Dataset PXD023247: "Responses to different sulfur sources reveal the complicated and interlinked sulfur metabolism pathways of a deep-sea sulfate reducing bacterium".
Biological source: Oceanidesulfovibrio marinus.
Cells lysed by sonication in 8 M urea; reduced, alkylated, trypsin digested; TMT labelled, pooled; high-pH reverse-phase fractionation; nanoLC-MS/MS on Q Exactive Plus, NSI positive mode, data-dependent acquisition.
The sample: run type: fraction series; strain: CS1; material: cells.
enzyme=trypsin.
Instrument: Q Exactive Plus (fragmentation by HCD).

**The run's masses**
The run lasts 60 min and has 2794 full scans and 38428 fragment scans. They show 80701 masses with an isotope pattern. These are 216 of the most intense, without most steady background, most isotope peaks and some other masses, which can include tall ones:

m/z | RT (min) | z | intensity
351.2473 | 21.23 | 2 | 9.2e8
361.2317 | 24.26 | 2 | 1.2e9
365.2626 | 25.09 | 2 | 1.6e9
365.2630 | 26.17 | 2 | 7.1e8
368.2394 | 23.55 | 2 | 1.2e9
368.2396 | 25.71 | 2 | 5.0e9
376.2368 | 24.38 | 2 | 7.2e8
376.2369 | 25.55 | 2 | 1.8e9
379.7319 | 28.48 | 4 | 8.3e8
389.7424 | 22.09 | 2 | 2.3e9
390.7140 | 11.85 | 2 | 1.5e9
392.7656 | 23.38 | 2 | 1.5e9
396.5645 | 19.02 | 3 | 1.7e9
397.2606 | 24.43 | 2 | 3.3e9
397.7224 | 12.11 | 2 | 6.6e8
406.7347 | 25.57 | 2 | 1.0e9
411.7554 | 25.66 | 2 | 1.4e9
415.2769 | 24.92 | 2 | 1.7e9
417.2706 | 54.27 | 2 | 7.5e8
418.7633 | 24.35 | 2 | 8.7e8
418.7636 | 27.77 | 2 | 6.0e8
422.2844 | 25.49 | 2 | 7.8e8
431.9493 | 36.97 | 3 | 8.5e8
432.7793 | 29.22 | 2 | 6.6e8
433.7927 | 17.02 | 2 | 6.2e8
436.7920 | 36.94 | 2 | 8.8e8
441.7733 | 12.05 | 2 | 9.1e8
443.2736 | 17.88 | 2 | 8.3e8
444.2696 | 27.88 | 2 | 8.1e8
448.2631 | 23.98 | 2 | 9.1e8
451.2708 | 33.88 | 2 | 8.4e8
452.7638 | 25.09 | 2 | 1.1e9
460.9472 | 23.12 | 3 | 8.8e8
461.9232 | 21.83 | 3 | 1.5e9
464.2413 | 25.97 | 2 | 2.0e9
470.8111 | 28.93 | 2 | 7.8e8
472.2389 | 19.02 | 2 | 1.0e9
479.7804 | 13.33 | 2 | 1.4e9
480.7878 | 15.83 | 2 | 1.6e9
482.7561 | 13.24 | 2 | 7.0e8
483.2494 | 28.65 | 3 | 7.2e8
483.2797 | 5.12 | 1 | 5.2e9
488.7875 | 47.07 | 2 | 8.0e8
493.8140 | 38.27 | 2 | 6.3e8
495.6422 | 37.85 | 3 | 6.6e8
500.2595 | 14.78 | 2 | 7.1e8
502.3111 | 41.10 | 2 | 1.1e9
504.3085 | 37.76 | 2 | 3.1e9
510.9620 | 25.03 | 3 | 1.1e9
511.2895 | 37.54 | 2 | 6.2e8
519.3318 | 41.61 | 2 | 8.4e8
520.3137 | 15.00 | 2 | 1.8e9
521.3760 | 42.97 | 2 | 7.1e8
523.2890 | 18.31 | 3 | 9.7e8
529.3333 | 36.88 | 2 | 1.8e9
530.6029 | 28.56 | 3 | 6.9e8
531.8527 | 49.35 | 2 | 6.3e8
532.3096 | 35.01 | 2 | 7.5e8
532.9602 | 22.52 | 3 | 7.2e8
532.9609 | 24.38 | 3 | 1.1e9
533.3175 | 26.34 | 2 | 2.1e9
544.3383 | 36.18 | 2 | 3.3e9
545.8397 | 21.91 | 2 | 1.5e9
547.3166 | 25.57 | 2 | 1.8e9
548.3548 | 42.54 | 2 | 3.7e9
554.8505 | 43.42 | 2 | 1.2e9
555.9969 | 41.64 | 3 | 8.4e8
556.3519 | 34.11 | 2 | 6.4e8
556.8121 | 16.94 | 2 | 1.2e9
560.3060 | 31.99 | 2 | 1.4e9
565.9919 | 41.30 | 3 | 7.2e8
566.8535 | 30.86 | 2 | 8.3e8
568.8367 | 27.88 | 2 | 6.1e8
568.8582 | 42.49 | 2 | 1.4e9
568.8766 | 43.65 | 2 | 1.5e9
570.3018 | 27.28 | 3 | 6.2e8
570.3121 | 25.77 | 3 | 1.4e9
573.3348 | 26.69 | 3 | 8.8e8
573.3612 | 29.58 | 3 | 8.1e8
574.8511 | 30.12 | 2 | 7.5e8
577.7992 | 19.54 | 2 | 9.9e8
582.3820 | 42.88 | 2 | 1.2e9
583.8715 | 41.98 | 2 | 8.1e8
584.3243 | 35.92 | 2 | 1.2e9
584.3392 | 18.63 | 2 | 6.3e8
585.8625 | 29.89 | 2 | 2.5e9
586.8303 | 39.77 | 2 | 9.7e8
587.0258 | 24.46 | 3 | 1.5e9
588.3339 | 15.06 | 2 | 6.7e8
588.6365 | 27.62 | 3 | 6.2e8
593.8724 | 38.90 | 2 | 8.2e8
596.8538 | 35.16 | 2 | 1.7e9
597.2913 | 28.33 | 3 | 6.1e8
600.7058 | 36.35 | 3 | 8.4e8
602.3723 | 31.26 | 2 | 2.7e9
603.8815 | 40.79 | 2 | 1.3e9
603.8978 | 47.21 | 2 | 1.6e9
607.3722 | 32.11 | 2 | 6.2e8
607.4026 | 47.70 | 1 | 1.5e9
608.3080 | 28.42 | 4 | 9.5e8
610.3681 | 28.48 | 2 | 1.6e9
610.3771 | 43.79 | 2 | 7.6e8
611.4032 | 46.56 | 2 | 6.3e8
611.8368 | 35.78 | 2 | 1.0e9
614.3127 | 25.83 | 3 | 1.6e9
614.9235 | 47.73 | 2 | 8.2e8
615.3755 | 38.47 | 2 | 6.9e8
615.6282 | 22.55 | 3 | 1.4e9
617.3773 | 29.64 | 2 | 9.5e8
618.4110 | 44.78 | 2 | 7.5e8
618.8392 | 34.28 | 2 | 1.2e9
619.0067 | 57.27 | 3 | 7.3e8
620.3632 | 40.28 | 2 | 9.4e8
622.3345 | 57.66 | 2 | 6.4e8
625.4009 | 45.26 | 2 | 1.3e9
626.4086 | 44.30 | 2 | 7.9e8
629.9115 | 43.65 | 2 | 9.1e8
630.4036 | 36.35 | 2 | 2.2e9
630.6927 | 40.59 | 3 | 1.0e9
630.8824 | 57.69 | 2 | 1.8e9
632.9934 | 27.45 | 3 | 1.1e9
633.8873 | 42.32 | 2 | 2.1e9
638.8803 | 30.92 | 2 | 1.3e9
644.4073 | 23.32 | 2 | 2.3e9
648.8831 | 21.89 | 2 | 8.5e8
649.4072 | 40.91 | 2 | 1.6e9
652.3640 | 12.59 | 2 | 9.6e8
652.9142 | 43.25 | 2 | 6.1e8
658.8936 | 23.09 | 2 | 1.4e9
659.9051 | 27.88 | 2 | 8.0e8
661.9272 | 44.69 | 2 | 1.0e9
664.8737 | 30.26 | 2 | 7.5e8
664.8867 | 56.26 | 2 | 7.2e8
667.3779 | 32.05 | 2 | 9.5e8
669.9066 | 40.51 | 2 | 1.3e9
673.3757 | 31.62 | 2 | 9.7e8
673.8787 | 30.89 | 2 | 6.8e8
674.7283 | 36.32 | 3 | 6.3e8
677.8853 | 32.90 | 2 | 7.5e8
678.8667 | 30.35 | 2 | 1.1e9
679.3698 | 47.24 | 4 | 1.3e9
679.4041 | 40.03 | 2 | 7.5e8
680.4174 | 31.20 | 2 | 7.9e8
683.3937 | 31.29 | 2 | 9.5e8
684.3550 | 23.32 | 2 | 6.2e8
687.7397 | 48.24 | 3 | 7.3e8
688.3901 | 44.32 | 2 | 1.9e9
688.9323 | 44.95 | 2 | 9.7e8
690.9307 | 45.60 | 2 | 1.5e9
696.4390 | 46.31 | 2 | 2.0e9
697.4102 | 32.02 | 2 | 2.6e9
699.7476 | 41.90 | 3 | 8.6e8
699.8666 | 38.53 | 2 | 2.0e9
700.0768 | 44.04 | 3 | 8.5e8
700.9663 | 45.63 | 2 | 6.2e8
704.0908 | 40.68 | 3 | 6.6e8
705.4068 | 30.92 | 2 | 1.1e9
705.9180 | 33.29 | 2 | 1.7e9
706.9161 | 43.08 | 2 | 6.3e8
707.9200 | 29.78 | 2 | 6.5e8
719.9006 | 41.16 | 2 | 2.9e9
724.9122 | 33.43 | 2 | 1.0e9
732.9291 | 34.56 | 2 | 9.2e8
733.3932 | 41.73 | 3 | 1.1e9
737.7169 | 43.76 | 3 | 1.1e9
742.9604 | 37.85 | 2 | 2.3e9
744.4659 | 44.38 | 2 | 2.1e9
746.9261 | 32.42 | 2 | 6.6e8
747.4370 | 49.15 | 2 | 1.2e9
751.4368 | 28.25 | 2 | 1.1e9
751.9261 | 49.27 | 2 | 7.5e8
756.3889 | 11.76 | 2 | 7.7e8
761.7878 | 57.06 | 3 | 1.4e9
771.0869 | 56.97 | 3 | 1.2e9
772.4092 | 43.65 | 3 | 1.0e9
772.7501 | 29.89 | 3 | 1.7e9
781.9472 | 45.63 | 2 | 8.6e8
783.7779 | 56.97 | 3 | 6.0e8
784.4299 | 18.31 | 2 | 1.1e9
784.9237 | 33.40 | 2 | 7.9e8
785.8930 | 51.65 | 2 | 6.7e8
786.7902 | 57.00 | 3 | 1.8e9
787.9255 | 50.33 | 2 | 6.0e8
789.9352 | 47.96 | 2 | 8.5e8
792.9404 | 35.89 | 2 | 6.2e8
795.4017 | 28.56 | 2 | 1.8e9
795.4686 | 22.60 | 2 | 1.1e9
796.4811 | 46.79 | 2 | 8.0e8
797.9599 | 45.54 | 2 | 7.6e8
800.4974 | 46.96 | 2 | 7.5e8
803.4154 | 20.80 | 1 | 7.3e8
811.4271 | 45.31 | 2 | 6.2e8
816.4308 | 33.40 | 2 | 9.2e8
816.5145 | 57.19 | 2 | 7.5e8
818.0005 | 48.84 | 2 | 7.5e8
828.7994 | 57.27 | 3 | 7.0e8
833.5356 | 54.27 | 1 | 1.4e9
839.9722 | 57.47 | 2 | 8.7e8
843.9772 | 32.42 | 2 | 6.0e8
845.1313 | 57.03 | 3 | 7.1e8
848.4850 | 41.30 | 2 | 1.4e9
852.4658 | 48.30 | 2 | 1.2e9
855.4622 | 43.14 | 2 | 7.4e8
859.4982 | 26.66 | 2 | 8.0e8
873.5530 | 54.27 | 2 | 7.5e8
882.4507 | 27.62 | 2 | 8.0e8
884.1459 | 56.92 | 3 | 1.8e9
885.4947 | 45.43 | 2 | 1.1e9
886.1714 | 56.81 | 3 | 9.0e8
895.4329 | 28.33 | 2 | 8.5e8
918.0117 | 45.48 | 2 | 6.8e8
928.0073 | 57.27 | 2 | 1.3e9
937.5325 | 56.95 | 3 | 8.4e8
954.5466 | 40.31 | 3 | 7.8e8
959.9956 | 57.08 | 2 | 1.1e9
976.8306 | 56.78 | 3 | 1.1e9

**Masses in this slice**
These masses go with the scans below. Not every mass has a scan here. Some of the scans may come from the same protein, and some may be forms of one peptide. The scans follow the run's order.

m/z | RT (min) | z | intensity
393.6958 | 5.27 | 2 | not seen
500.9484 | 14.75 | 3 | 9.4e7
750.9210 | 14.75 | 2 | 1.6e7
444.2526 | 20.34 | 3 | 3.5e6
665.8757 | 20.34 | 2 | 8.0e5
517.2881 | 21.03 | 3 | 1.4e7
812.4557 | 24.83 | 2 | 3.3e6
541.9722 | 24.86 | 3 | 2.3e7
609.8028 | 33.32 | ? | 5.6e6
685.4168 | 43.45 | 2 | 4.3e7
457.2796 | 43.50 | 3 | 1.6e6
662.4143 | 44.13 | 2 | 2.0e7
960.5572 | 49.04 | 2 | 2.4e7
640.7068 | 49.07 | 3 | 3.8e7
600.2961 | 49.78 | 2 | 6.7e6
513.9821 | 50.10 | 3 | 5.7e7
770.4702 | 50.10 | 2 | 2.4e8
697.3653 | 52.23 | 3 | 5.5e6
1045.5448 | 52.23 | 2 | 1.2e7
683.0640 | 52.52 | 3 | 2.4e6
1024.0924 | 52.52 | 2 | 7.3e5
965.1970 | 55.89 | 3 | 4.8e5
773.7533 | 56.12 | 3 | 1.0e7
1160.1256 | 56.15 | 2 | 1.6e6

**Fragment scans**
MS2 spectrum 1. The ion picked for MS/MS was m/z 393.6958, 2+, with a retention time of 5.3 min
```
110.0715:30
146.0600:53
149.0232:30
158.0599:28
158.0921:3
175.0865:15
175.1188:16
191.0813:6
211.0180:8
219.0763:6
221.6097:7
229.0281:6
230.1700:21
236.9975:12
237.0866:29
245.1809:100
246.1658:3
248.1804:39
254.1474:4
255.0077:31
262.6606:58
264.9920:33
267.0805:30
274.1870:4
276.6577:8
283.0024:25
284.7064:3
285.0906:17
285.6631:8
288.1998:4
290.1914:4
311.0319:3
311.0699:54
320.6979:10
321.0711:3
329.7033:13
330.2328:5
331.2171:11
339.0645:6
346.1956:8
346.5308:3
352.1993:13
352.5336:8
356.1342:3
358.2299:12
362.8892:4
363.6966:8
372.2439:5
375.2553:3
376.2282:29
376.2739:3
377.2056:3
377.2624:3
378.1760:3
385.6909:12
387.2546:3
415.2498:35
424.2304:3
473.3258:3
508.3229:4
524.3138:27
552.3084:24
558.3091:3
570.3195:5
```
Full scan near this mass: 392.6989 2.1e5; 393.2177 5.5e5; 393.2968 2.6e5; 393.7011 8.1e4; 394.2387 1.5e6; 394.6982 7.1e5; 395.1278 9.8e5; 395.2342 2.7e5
Fragment matches: no ion series assigned
Peptide matches: no reliable match

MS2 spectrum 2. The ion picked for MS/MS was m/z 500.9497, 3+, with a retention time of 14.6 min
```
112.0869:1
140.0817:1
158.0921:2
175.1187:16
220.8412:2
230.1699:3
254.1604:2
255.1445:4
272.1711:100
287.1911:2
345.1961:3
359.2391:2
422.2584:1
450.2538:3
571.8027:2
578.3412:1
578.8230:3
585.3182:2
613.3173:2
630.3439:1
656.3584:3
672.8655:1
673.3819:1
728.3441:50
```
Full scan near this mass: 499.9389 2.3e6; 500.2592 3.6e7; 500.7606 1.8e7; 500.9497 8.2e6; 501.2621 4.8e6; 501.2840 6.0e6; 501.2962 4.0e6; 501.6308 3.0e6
Fragment matches: 175.1187: y1+, 230.1699: whole tag, 345.1961: b1+, 578.8230: y10++, 571.8027: b8++, 359.2391: y3+, 158.0921: y1-NH3+, 585.3182: b3-NH3+, 112.0869: imm R-NH3
Peptide matches:
1. (tmt)-DTRPVTQDALR: 90%
Source protein: RNA polymerase sigma factor (DQK91_07275, A0A6P1ZM13)

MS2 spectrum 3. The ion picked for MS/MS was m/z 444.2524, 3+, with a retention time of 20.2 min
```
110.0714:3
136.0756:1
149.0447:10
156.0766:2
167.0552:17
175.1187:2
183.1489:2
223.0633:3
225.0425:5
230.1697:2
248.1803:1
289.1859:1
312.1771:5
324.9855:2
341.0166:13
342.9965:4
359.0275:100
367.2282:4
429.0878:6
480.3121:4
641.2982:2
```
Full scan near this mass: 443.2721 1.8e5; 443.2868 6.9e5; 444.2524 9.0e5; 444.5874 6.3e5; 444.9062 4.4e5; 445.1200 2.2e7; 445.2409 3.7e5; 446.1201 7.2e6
Fragment matches: 312.1771: y2+, 367.2282: b1+, 480.3121: b2+, 110.0714: imm H, 641.2982: y5+, 230.1697: whole tag, 175.1187: y1+, 289.1859: b3++
Peptide matches:
1. (tmt)-HIPIVN(deam)DHR: 85%
Source protein: CBS domain-containing protein (DQK91_06925, A0A6P1ZLU2)

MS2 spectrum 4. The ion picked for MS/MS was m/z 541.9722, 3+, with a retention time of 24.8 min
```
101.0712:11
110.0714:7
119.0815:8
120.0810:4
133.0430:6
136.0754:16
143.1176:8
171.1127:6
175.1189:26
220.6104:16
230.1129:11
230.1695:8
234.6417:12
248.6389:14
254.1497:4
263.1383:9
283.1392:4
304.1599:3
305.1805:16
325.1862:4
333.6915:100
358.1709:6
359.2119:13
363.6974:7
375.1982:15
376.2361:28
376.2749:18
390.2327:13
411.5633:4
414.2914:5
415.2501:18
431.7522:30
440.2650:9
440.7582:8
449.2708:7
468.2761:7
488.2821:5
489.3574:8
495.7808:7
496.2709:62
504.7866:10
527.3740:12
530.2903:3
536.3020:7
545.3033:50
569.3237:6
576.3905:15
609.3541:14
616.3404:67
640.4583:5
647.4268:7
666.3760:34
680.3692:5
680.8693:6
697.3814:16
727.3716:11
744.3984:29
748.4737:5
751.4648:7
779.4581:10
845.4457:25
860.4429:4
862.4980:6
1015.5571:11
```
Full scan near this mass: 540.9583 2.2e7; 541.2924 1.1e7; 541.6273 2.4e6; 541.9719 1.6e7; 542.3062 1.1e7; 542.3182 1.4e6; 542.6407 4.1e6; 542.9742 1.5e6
Fragment matches: 333.6915: b4++, 616.3404: y6+, 496.2709: b2+, 545.3033: y5+, 666.3760: b4+, 431.7522: b6-H2O++, 744.3984: y7+, 175.1189: y1+, 845.4457: y8+, 305.1805: b3++, 375.1982: y3+, 609.3541: b3+, 248.6389: b2++, 359.2119: b1+, 390.2327: b5++, 727.3716: y7-NH3+, 1015.5571: y10+, 101.0712: imm Q, 230.1129: internal TQ, 504.7866: b7++, 779.4581: b5+, 143.1176: internal LG-CO, 440.7582: b6++, 230.1695: whole tag, 363.6974: y7-H2O++, 751.4648: a5+, 495.7808: b7-H2O++, 110.0714: imm H, 468.2761: a2+, 171.1127: internal LG, 358.1709: y3-NH3+, 862.4980: b6-H2O+, 488.2821: y4+, 304.1599: y2+
Peptide matches:
1. (tmt)-EHLGLTQAGLAER: 99%
Source protein: Transcriptional regulator (DQK91_08735, A0A6P1ZJ02)

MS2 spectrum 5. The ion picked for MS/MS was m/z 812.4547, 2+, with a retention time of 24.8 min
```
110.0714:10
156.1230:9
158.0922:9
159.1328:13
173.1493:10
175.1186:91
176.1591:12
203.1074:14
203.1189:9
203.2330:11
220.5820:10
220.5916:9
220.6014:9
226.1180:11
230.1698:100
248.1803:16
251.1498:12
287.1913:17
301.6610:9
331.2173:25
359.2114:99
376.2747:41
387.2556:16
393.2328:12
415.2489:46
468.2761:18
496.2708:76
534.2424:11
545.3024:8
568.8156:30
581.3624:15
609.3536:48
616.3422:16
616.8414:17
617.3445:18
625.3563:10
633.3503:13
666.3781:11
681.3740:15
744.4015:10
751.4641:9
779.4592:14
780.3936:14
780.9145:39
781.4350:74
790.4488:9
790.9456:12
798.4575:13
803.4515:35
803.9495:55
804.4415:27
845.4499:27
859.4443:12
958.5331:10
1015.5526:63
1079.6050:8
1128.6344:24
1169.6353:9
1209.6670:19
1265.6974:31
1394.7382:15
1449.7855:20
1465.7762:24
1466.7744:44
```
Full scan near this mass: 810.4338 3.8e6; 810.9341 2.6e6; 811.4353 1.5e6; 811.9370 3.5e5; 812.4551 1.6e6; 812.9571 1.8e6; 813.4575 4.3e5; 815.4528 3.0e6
The same neutral mass as scan 4, in a different charge state and at about the same time. Shared peaks include scan 4's b4+, b5+, y1+, y5+, y6+, y7+, y8+ and y10+.
Fragment matches: 230.1698: whole tag, 359.2114: b1+, 175.1186: y1+, 496.2708: b2+, 1015.5526: y10+, 803.9495: p-H2O++ iso1, 609.3536: b3+, 803.4515: p-H2O++, 1265.6974: y12+, 568.8156: b9++, 845.4499: y8+, 331.2173: a1+, 1128.6344: y11+, 1449.7855: b12+, 468.2761: a2+, 617.3445: b10-NH3++ iso1, 616.8414: b10-NH3++, 616.3422: y6+, 581.3624: a3+, 779.4592: b5+, 633.3503: y12++, 251.1498: internal HL, 666.3781: b4+, 625.3563: b10++, 744.4015: y7+, 110.0714: imm H, 958.5331: y9+, 751.4641: a5+, 158.0922: y1-NH3+, 1079.6050: b8+, 545.3024: y5+
Peptide matches:
1. (tmt)-EHLGLTQAGLAER: 99%
Source protein: Transcriptional regulator (DQK91_08735, A0A6P1ZJ02)

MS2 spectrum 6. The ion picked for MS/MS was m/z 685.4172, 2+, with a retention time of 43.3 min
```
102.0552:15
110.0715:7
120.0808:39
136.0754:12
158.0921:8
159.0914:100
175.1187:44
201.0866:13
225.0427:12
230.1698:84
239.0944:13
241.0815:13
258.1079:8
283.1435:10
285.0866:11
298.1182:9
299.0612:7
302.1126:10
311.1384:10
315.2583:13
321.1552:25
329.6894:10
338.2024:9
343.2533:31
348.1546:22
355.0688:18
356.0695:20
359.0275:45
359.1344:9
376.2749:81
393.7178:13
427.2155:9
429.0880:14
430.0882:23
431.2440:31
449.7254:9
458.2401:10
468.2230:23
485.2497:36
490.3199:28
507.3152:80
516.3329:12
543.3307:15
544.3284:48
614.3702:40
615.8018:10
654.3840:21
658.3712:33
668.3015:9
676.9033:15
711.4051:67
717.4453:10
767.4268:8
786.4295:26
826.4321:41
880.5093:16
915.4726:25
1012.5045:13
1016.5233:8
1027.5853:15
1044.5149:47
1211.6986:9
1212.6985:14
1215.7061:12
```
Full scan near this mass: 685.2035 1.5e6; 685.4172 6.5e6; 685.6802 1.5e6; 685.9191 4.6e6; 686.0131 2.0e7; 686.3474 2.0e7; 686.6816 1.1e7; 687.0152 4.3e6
Fragment matches: 230.1698: whole tag, 376.2749: y1+, 120.0808: imm F, 343.2533: b1+, 490.3199: b2+, 880.5093: b5+, 676.9033: p-NH3++, 315.2583: a1+, 136.0754: imm Y, 717.4453: y4+, 767.4268: b4+
Peptide matches:
1. (tmt)-LFYNLNK(tmt): 99%
Source protein: RNA polymerase sigma factor (DQK91_07275, A0A6P1ZM13)
Probably mixed in: (tmt)-SGGLNQEEWDGFMK(tmt) [z=3] - 431.2440: b3+, 507.3152: y2+, 544.3284: b4+, 654.3840: y3+, 658.3712: b5+, 711.4051: y4+, 786.4295: b6+, 826.4321: y5+, 915.4726: b7+, 1012.5045: y6+, 1044.5149: b8+

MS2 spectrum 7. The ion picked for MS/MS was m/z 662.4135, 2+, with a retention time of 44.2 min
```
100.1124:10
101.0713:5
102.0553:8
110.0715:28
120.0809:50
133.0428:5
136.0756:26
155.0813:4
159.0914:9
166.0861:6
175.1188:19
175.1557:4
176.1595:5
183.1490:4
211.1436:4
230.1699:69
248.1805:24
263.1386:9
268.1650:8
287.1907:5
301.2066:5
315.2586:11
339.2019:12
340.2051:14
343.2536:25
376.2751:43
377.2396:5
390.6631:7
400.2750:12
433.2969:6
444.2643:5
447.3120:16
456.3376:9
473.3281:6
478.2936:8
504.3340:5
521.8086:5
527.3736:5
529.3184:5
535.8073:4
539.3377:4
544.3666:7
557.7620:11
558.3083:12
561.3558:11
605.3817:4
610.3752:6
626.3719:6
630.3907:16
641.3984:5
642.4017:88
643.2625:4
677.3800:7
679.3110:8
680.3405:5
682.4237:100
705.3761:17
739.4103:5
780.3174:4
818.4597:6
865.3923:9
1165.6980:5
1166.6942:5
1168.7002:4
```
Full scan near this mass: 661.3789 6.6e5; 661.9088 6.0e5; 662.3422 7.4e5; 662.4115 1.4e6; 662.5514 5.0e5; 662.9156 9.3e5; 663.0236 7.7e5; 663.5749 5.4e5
Fragment matches: 682.4237: y6+, 642.4017: b4+, 230.1699: whole tag, 343.2536: b1+, 175.1188: y1+, 315.2586: a1+, 456.3376: b2+, 527.3736: b3+
Peptide matches:
1. (tmt)-LLADPPVTLR: 95%
Source protein: RNA polymerase sigma factor (DQK91_07275, A0A6P1ZM13)

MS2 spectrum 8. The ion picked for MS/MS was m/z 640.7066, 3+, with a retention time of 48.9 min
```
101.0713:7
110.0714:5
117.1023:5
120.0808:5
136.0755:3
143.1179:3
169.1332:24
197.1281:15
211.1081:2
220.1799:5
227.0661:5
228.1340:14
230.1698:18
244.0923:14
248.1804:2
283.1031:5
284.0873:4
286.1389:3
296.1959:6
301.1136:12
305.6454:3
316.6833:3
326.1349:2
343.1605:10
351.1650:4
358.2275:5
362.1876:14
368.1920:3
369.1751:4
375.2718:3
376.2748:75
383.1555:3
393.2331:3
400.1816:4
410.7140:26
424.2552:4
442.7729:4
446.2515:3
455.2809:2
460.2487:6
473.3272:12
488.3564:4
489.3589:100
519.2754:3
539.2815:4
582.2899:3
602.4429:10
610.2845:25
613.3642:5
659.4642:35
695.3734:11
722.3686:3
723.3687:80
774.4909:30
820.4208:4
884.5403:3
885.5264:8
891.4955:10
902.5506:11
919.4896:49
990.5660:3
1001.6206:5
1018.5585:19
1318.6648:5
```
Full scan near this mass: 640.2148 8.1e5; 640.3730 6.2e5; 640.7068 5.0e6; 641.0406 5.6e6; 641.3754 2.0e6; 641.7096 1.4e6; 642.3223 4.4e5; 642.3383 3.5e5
Fragment matches: 489.3589: y2+, 723.3687: b4+, 376.2748: y1+, 919.4896: b6+, 659.4642: y4+, 774.4909: y5+, 610.2845: b3+, 169.1332: internal PV-CO, 1018.5585: b7+, 230.1698: whole tag, 197.1281: internal PV, 228.1340: internal VQ, 244.0923: internal QD, 301.1136: internal QDG, 695.3734: a4+, 902.5506: y6+, 891.4955: a6+, 602.4429: y3+, 343.1605: internal VQD, 885.5264: y6-NH3+, 101.0713: imm Q, 296.1959: internal PVV, 1001.6206: y7+, 1318.6648: b10+, 820.4208: b5+, 442.7729: y6-H2O++, 400.1816: internal VQDG, 539.2815: internal PVVQD, 424.2552: internal PVVQ, 884.5403: y6-H2O+, 136.0755: imm Y, 393.2331: b1+, 990.5660: a7+, 286.1389: internal DGI, 582.2899: a3+
Peptide matches:
1. (tmt)-YGC(cam)LPVVQDGILK(tmt): 99%
Source protein: CBS domain-containing protein (DQK91_06925, A0A6P1ZLU2)

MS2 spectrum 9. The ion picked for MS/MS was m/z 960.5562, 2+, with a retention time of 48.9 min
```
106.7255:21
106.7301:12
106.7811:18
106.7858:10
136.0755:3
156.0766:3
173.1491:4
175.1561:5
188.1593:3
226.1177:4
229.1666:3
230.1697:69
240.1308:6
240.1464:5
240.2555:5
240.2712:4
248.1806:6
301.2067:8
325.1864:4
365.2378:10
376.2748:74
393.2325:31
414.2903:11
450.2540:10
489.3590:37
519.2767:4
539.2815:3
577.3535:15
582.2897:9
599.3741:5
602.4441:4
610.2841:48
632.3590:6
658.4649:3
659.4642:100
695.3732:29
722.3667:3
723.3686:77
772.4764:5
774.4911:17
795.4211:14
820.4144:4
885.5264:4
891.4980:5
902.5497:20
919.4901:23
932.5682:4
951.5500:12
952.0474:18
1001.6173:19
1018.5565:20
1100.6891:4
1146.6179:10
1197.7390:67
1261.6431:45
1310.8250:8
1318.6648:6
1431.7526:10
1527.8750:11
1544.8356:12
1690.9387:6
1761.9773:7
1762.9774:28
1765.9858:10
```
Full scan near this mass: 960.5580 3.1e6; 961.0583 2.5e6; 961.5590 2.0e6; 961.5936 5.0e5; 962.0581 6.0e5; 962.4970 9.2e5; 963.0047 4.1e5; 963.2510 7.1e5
The same neutral mass as scan 8, at another charge and at about the same time. Shared peaks include that scan's b10+, y1+, y2+, y3+, y4+, y5+, y6+ and y7+.
Fragment matches: 659.4642: y4+, 723.3686: b4+, 376.2748: y1+, 230.1697: whole tag, 1197.7390: y9+, 610.2841: b3+, 1261.6431: b9+, 489.3590: y2+, 393.2325: b1+, 695.3732: a4+, 919.4901: b6+, 902.5497: y6+, 1018.5565: b7+, 1001.6173: y7+, 952.0474: p-NH3++, 774.4911: y5+, 1544.8356: b12+, 951.5500: p-H2O++, 1527.8750: y12+, 365.2378: a1+, 1146.6179: b8+, 450.2540: b2+, 1431.7526: b11+, 582.2897: a3+, 1310.8250: y10+, 1318.6648: b10+, 891.4980: a6+, 599.3741: y9++, 602.4441: y3+, 1100.6891: y8+, 820.4144: b5+, 885.5264: y6-NH3+, 136.0755: imm Y, 539.2815: internal PVVQD
Peptide matches:
1. (tmt)-YGC(cam)LPVVQDGILK(tmt): 99%
Source protein: CBS domain-containing protein (DQK91_06925, A0A6P1ZLU2)

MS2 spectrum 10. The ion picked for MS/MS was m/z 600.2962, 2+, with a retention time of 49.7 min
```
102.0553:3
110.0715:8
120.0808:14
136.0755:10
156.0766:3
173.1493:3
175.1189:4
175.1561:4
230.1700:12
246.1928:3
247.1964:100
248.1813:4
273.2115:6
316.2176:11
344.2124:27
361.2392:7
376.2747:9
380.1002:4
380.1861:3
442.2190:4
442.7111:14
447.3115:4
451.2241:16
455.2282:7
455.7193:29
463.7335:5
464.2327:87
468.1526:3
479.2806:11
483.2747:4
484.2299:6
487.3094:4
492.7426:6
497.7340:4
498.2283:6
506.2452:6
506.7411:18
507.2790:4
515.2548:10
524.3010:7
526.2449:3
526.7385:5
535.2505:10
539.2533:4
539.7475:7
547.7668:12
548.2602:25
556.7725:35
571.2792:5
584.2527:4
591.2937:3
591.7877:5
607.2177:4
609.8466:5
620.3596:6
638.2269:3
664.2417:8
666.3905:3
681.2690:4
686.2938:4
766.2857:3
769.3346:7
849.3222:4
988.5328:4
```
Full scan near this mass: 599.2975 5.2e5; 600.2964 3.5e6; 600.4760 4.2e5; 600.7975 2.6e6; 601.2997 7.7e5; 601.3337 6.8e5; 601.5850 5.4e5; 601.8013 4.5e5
Fragment matches: no ion series assigned
Peptide matches: no confident match

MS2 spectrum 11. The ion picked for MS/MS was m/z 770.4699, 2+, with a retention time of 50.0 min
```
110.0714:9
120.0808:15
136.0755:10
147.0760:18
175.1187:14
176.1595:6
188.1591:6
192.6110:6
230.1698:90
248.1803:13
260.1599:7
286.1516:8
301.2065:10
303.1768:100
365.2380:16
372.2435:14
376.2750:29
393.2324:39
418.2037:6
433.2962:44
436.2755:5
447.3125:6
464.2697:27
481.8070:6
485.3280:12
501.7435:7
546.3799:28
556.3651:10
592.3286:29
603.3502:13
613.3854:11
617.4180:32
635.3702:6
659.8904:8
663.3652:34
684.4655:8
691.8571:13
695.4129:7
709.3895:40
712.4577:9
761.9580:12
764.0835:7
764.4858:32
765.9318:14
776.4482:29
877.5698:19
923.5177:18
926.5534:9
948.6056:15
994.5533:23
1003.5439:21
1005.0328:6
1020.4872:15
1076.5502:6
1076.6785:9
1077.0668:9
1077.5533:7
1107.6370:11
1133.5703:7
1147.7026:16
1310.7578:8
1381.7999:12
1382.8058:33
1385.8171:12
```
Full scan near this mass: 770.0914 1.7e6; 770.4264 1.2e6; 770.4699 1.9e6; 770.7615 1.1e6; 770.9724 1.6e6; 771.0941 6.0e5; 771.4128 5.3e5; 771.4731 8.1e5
Fragment matches: 230.1698: whole tag, 433.2962: y2+, 393.2324: b1+, 663.3652: b4+, 617.4180: y4+, 764.4858: y5+, 376.2750: y1+, 776.4482: b5+, 592.3286: b3+, 546.3799: y3+, 464.2697: b2+, 994.5533: b7+, 877.5698: y6+, 923.5177: b6+, 1147.7026: y9+, 365.2380: a1+, 120.0808: imm F, 948.6056: y7+, 761.9580: p-NH3++, 1107.6370: b8+, 136.0755: imm Y, 635.3702: a4+, 436.2755: a2+
Peptide matches:
1. (tmt)-YAQALFALGK(tmt): 99%
Source protein: ATP synthase subunit delta (atpH, A0ABX6NIG0)

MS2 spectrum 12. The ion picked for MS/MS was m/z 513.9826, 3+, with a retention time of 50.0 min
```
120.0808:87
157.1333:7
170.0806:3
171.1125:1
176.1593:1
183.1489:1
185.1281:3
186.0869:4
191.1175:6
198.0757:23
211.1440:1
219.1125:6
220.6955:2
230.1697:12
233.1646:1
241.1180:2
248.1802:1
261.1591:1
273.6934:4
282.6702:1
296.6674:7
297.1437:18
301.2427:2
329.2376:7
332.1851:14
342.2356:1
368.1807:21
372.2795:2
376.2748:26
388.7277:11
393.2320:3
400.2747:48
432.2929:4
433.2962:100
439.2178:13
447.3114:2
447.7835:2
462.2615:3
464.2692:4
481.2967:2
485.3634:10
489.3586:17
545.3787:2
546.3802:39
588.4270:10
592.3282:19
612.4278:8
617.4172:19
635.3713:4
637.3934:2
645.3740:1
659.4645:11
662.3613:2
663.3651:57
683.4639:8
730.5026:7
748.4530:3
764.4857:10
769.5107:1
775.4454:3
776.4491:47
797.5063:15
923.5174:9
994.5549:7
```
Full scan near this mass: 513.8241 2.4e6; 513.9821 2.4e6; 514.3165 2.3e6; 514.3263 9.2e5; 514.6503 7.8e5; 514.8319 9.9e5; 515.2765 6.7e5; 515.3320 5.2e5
Same neutral mass as scan 11, in a different charge state and at about the same time. Recurring here: that scan's b5+, b6+, b7+, y1+, y2+, y3+, y4+ and y5+.
Fragment matches: 433.2962: y2+, 120.0808: imm F, 663.3651: b4+, 776.4491: b5+, 546.3802: y3+, 376.2748: y1+, 617.4172: y4+, 592.3282: b3+, 230.1697: whole tag, 764.4857: y5+, 923.5174: b6+, 994.5549: b7+, 157.1333: internal AL-CO, 219.1125: internal FA, 191.1175: internal FA-CO, 273.6934: y3++, 464.2692: b2+, 635.3713: a4+, 185.1281: internal AL, 748.4530: a5+, 393.2320: b1+, 261.1591: internal LF, 233.1646: internal LF-CO, 171.1125: internal LG
Peptide matches:
1. (tmt)-YAQALFALGK(tmt): 99%
Source protein: ATP synthase subunit delta (atpH, A0ABX6NIG0)

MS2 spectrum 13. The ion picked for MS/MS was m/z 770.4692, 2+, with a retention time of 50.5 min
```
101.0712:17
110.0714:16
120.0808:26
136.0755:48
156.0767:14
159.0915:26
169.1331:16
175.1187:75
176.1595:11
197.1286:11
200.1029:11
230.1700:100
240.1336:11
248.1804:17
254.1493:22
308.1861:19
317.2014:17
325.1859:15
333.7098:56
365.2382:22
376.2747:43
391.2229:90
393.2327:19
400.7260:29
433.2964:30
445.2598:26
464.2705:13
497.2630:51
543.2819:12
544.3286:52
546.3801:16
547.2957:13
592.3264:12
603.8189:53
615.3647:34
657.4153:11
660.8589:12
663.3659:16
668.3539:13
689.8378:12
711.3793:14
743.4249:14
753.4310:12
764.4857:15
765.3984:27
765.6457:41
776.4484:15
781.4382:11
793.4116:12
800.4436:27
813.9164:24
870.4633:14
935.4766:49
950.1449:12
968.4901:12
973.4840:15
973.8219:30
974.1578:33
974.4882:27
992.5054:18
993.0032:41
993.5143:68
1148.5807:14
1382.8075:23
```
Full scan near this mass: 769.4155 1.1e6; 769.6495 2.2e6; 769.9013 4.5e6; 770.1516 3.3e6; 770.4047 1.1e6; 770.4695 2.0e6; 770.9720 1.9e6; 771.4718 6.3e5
The same precursor as scan 11. Recurring here: that scan's b2+, b3+, b4+, b5+, y1+, y2+, y3+ and y5+.
Fragment matches: 230.1700: whole tag, 136.0755: imm Y, 376.2747: y1+, 433.2964: y2+, 120.0808: imm F, 365.2382: a1+, 393.2327: b1+, 101.0712: imm Q, 663.3659: b4+, 546.3801: y3+, 776.4484: b5+, 764.4857: y5+, 464.2705: b2+, 592.3264: b3+
Peptide matches:
1. (tmt)-YAQALFALGK(tmt): 99%
Source protein: ATP synthase subunit delta (atpH, A0ABX6NIG0)

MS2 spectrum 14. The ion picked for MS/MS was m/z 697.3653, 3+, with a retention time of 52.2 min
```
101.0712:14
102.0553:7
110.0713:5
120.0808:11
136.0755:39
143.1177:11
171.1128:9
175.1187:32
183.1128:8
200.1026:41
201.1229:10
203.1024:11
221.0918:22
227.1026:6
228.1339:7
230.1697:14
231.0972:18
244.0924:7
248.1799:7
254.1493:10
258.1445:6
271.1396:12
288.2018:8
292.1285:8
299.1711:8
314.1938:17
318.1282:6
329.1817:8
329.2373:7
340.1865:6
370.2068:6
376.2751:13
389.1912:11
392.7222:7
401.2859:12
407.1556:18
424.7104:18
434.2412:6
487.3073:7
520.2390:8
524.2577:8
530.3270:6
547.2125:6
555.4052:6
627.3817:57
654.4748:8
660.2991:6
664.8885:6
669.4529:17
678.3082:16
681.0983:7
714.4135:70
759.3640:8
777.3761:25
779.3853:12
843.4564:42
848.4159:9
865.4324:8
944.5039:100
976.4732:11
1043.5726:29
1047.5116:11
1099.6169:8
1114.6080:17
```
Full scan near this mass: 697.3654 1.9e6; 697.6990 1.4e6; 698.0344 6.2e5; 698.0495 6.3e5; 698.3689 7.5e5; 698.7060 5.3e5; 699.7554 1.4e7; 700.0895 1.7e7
Fragment matches: 944.5039: y8+, 714.4135: y6+, 627.3817: y5+, 843.4564: y7+, 200.1026: internal AQ, 136.0755: imm Y, 175.1187: y1+, 1043.5726: y9+, 777.3761: b8+, 221.0918: b2+, 407.1556: b4+, 231.0972: internal TE, 314.1938: y5++, 1114.6080: y10+, 678.3082: b7+, 101.0712: imm Q, 271.1396: internal AQA, 401.2859: y3+, 1047.5116: b11+, 976.4732: b10+, 203.1024: internal TE-CO, 143.1177: internal AV-CO, 201.1229: internal LS, 848.4159: b9+, 171.1128: internal AV, 520.2390: b5+, 299.1711: internal VAQ, 759.3640: b8-H2O+, 183.1128: internal LS-H2O, 292.1285: b3+, 329.1817: internal SAVA, 288.2018: y2+, 244.0924: internal GAD, 102.0553: imm E, 530.3270: y4+, 660.2991: b7-H2O+, 370.2068: internal AVAQ, 258.1445: internal SAV, 227.1026: internal PE, 340.1865: internal PEL, 318.1282: internal TES
Peptide matches:
1. YGADLSAVAQAVTESPELLR: 99%
Source protein: ATP synthase subunit delta (atpH, A0ABX6NIG0)

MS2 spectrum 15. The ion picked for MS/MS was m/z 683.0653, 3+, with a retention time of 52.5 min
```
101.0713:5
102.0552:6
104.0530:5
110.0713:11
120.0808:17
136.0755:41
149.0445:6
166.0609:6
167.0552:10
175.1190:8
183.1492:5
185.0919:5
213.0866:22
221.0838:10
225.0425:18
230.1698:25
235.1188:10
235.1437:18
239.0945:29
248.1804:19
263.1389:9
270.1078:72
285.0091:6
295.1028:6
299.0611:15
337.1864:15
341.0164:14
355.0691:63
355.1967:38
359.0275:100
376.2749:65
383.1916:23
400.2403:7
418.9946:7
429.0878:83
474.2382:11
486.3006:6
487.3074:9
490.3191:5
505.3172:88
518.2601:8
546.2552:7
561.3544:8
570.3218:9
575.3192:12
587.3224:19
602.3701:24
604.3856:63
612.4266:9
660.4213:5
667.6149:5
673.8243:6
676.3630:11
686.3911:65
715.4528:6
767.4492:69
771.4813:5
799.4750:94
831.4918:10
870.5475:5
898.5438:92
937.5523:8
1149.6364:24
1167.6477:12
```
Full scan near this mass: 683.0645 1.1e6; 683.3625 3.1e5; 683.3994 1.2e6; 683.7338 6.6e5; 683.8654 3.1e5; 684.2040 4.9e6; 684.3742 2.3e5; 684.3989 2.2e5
Fragment matches: 799.4750: b5+, 898.5438: b6+, 505.3172: y2+, 270.1078: internal PN(deam)G, 767.4492: y4+, 686.3911: b4+, 376.2749: y1+, 604.3856: y3+, 136.0755: imm Y, 230.1698: whole tag, 1149.6364: y8+, 383.1916: internal PN(deam)GI, 213.0866: internal PN(deam), 587.3224: b3+, 235.1437: internal YV-CO, 575.3192: y8++, 1167.6477: b9+, 474.2382: b2+, 487.3074: y2-H2O+, 263.1389: internal YV, 937.5523: y6+, 546.2552: internal PN(deam)GIY, 102.0552: imm E, 185.0919: internal PN(deam)-CO, 771.4813: a5+, 870.5475: a6+
Peptide matches:
1. (tmt)-EDLVLVPN(deam)GIYVEK(tmt): 98%
Source protein: Glycosyltransferase family 1 protein (DQK91_05445, A0A6P1ZP45)

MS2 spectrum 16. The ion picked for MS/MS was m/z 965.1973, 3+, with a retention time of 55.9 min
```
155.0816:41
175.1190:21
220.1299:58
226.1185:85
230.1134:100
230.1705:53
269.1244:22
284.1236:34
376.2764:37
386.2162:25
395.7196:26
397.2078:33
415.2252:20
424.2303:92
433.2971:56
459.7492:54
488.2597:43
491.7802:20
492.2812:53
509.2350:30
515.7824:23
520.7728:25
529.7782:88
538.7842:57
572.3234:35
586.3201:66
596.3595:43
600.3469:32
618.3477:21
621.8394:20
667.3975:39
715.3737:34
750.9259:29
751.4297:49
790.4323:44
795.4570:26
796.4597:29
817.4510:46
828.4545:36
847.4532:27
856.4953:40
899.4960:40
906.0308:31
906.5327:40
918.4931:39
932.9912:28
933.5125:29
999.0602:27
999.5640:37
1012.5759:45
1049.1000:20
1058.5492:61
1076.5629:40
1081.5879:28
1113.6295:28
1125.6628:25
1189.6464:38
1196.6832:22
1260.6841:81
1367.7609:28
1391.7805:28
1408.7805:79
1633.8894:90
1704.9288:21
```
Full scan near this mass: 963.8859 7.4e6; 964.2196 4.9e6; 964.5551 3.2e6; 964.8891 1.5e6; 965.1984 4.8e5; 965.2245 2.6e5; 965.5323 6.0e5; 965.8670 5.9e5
Fragment matches: no ion series assigned
Peptide matches: not identified

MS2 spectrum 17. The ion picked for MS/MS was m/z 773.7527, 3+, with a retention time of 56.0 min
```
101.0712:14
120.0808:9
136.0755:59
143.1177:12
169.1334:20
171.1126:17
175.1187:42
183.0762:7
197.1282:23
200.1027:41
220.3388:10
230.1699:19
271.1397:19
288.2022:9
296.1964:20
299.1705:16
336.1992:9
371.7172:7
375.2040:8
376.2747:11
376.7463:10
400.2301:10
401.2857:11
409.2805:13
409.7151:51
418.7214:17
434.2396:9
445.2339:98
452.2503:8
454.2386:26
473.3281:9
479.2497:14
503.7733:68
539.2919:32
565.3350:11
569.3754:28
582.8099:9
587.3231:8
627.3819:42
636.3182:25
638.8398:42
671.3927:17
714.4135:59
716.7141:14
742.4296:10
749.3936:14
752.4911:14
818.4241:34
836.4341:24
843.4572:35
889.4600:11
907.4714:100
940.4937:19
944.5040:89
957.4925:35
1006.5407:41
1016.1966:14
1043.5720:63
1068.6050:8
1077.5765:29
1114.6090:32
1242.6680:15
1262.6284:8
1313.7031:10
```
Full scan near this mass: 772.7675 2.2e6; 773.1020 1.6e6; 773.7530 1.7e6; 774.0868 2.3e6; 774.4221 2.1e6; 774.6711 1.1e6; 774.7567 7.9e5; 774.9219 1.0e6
Against scan 14, this peptide measures about 229.16 Da heavier. Recurring here: scan 14's y2+, y3+, y5+, y6+, y7+, y8+, y9+ and y10+. Moved by the same mass: scan 14's b4+ to 636.3182, b7+ to 907.4714, b8+ to 1006.5407, b9+ to 1077.5765.
Fragment matches: 907.4714: b7+, 944.5040: y8+, 1043.5720: y9+, 714.4135: y6+, 136.0755: imm Y, 627.3819: y5+, 175.1187: y1+, 1006.5407: b8+, 200.1027: internal AQ, 843.4572: y7+, 818.4241: b6-H2O+, 1114.6090: y10+, 1077.5765: b9+, 636.3182: b4+, 836.4341: b6+, 271.1397: internal AQA, 230.1699: whole tag, 171.1126: internal AV, 299.1705: internal VAQ, 1242.6680: y11+, 101.0712: imm Q, 143.1177: internal AV-CO, 889.4600: b7-H2O+, 401.2857: y3+, 1313.7031: y12+, 288.2022: y2+
Peptide matches:
1. (tmt)-YGADLSAVAQAVTESPELLR: 99%
Source protein: ATP synthase subunit delta (atpH, A0ABX6NIG0)

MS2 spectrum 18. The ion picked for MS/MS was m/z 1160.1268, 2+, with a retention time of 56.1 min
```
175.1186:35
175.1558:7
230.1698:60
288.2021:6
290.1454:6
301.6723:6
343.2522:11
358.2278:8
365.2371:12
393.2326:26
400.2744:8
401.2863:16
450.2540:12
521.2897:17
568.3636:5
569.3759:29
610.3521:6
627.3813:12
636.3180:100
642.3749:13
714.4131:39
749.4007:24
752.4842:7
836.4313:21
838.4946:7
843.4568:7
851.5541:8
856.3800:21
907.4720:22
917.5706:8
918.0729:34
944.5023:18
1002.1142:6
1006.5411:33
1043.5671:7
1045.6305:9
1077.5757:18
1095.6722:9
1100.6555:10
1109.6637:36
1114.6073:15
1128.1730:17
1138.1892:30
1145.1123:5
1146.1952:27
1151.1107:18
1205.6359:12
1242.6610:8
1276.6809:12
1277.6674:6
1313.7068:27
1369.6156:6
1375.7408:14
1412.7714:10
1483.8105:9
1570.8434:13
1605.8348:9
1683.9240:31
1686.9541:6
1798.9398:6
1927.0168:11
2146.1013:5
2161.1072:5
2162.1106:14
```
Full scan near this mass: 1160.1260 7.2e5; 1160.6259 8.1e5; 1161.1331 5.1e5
The same neutral mass as scan 17, at another charge and at about the same time. The peaks in common include that scan's y5+, y6+, y7+, y8+, y9+, y10+, y11+ and y12+.
Fragment matches: 636.3180: b4+, 230.1698: whole tag, 714.4131: y6+, 175.1186: y1+, 1006.5411: b8+, 1683.9240: y16+, 1313.7068: y12+, 393.2326: b1+, 749.4007: b5+, 907.4720: b7+, 836.4313: b6+, 1151.1107: p-H2O++, 944.5023: y8+, 1077.5757: b9+, 521.2897: b3+, 401.2863: y3+, 1114.6073: y10+, 1375.7408: b12+, 1570.8434: y15+, 1276.6809: b11+, 627.3813: y5+, 365.2371: a1+, 1205.6359: b10+, 450.2540: b2+, 1927.0168: y19+, 1412.7714: y13+, 1605.8348: b14+, 1483.8105: y14+, 1242.6610: y11+, 843.4568: y7+, 1043.5671: y9+, 610.3521: y5-NH3+, 1798.9398: y17+, 288.2021: y2+
Peptide matches:
1. (tmt)-YGADLSAVAQAVTESPELLR: 99%
Source protein: ATP synthase subunit delta (atpH, A0ABX6NIG0)

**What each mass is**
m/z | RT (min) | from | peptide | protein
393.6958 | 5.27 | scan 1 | not assigned | -
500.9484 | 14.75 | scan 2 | (tmt)-DTRPVTQDALR | RNA polymerase sigma factor (A0A6P1ZM13)
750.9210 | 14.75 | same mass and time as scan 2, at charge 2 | (tmt)-DTRPVTQDALR | RNA polymerase sigma factor (A0A6P1ZM13)
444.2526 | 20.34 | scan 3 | (tmt)-HIPIVN(deam)DHR | CBS domain-containing protein (A0A6P1ZLU2)
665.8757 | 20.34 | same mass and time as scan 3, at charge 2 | (tmt)-HIPIVN(deam)DHR | CBS domain-containing protein (A0A6P1ZLU2)
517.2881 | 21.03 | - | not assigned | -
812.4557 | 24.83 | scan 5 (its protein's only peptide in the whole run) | (tmt)-EHLGLTQAGLAER | Transcriptional regulator (A0A6P1ZJ02) (rests on one peptide)
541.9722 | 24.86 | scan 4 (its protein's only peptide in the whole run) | (tmt)-EHLGLTQAGLAER | Transcriptional regulator (A0A6P1ZJ02) (rests on one peptide)
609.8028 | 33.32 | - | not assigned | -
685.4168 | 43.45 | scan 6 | (tmt)-LFYNLNK(tmt) | RNA polymerase sigma factor (A0A6P1ZM13)
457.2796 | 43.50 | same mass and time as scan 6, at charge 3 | (tmt)-LFYNLNK(tmt) | RNA polymerase sigma factor (A0A6P1ZM13)
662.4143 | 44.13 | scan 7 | (tmt)-LLADPPVTLR | RNA polymerase sigma factor (A0A6P1ZM13)
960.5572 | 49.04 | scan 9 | (tmt)-YGC(cam)LPVVQDGILK(tmt) | CBS domain-containing protein (A0A6P1ZLU2)
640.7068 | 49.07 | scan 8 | (tmt)-YGC(cam)LPVVQDGILK(tmt) | CBS domain-containing protein (A0A6P1ZLU2)
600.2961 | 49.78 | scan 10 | not assigned | -
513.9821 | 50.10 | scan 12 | (tmt)-YAQALFALGK(tmt) | atpH
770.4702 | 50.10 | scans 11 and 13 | (tmt)-YAQALFALGK(tmt) | atpH
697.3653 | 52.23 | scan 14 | YGADLSAVAQAVTESPELLR | atpH
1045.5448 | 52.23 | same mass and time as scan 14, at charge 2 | YGADLSAVAQAVTESPELLR | atpH
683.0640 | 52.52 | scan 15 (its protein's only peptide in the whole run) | (tmt)-EDLVLVPN(deam)GIYVEK(tmt) | Glycosyltransferase family 1 protein (A0A6P1ZP45) (rests on one peptide)
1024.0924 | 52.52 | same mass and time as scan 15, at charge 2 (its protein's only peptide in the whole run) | (tmt)-EDLVLVPN(deam)GIYVEK(tmt) | Glycosyltransferase family 1 protein (A0A6P1ZP45) (rests on one peptide)
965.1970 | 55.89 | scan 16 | not assigned | -
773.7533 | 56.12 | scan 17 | (tmt)-YGADLSAVAQAVTESPELLR | atpH
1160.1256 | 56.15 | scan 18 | (tmt)-YGADLSAVAQAVTESPELLR | atpH

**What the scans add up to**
- Scans 2, 6 and 7: 3 peptides of RNA polymerase sigma factor (DQK91_07275, A0A6P1ZM13). These scans cover residues 82-92, 211-217 and 318-327 of its 371 residues.
- Scans 3, 8 and 9: 2 peptides of CBS domain-containing protein (DQK91_06925, A0A6P1ZLU2). These scans cover residues 35-43 and 108-120 of its 153 residues.
- Scans 11, 12, 13, 14, 17 and 18: 2 peptides of ATP synthase subunit delta (atpH, A0ABX6NIG0). These scans cover residues 10-19 and 29-48 of its 183 residues.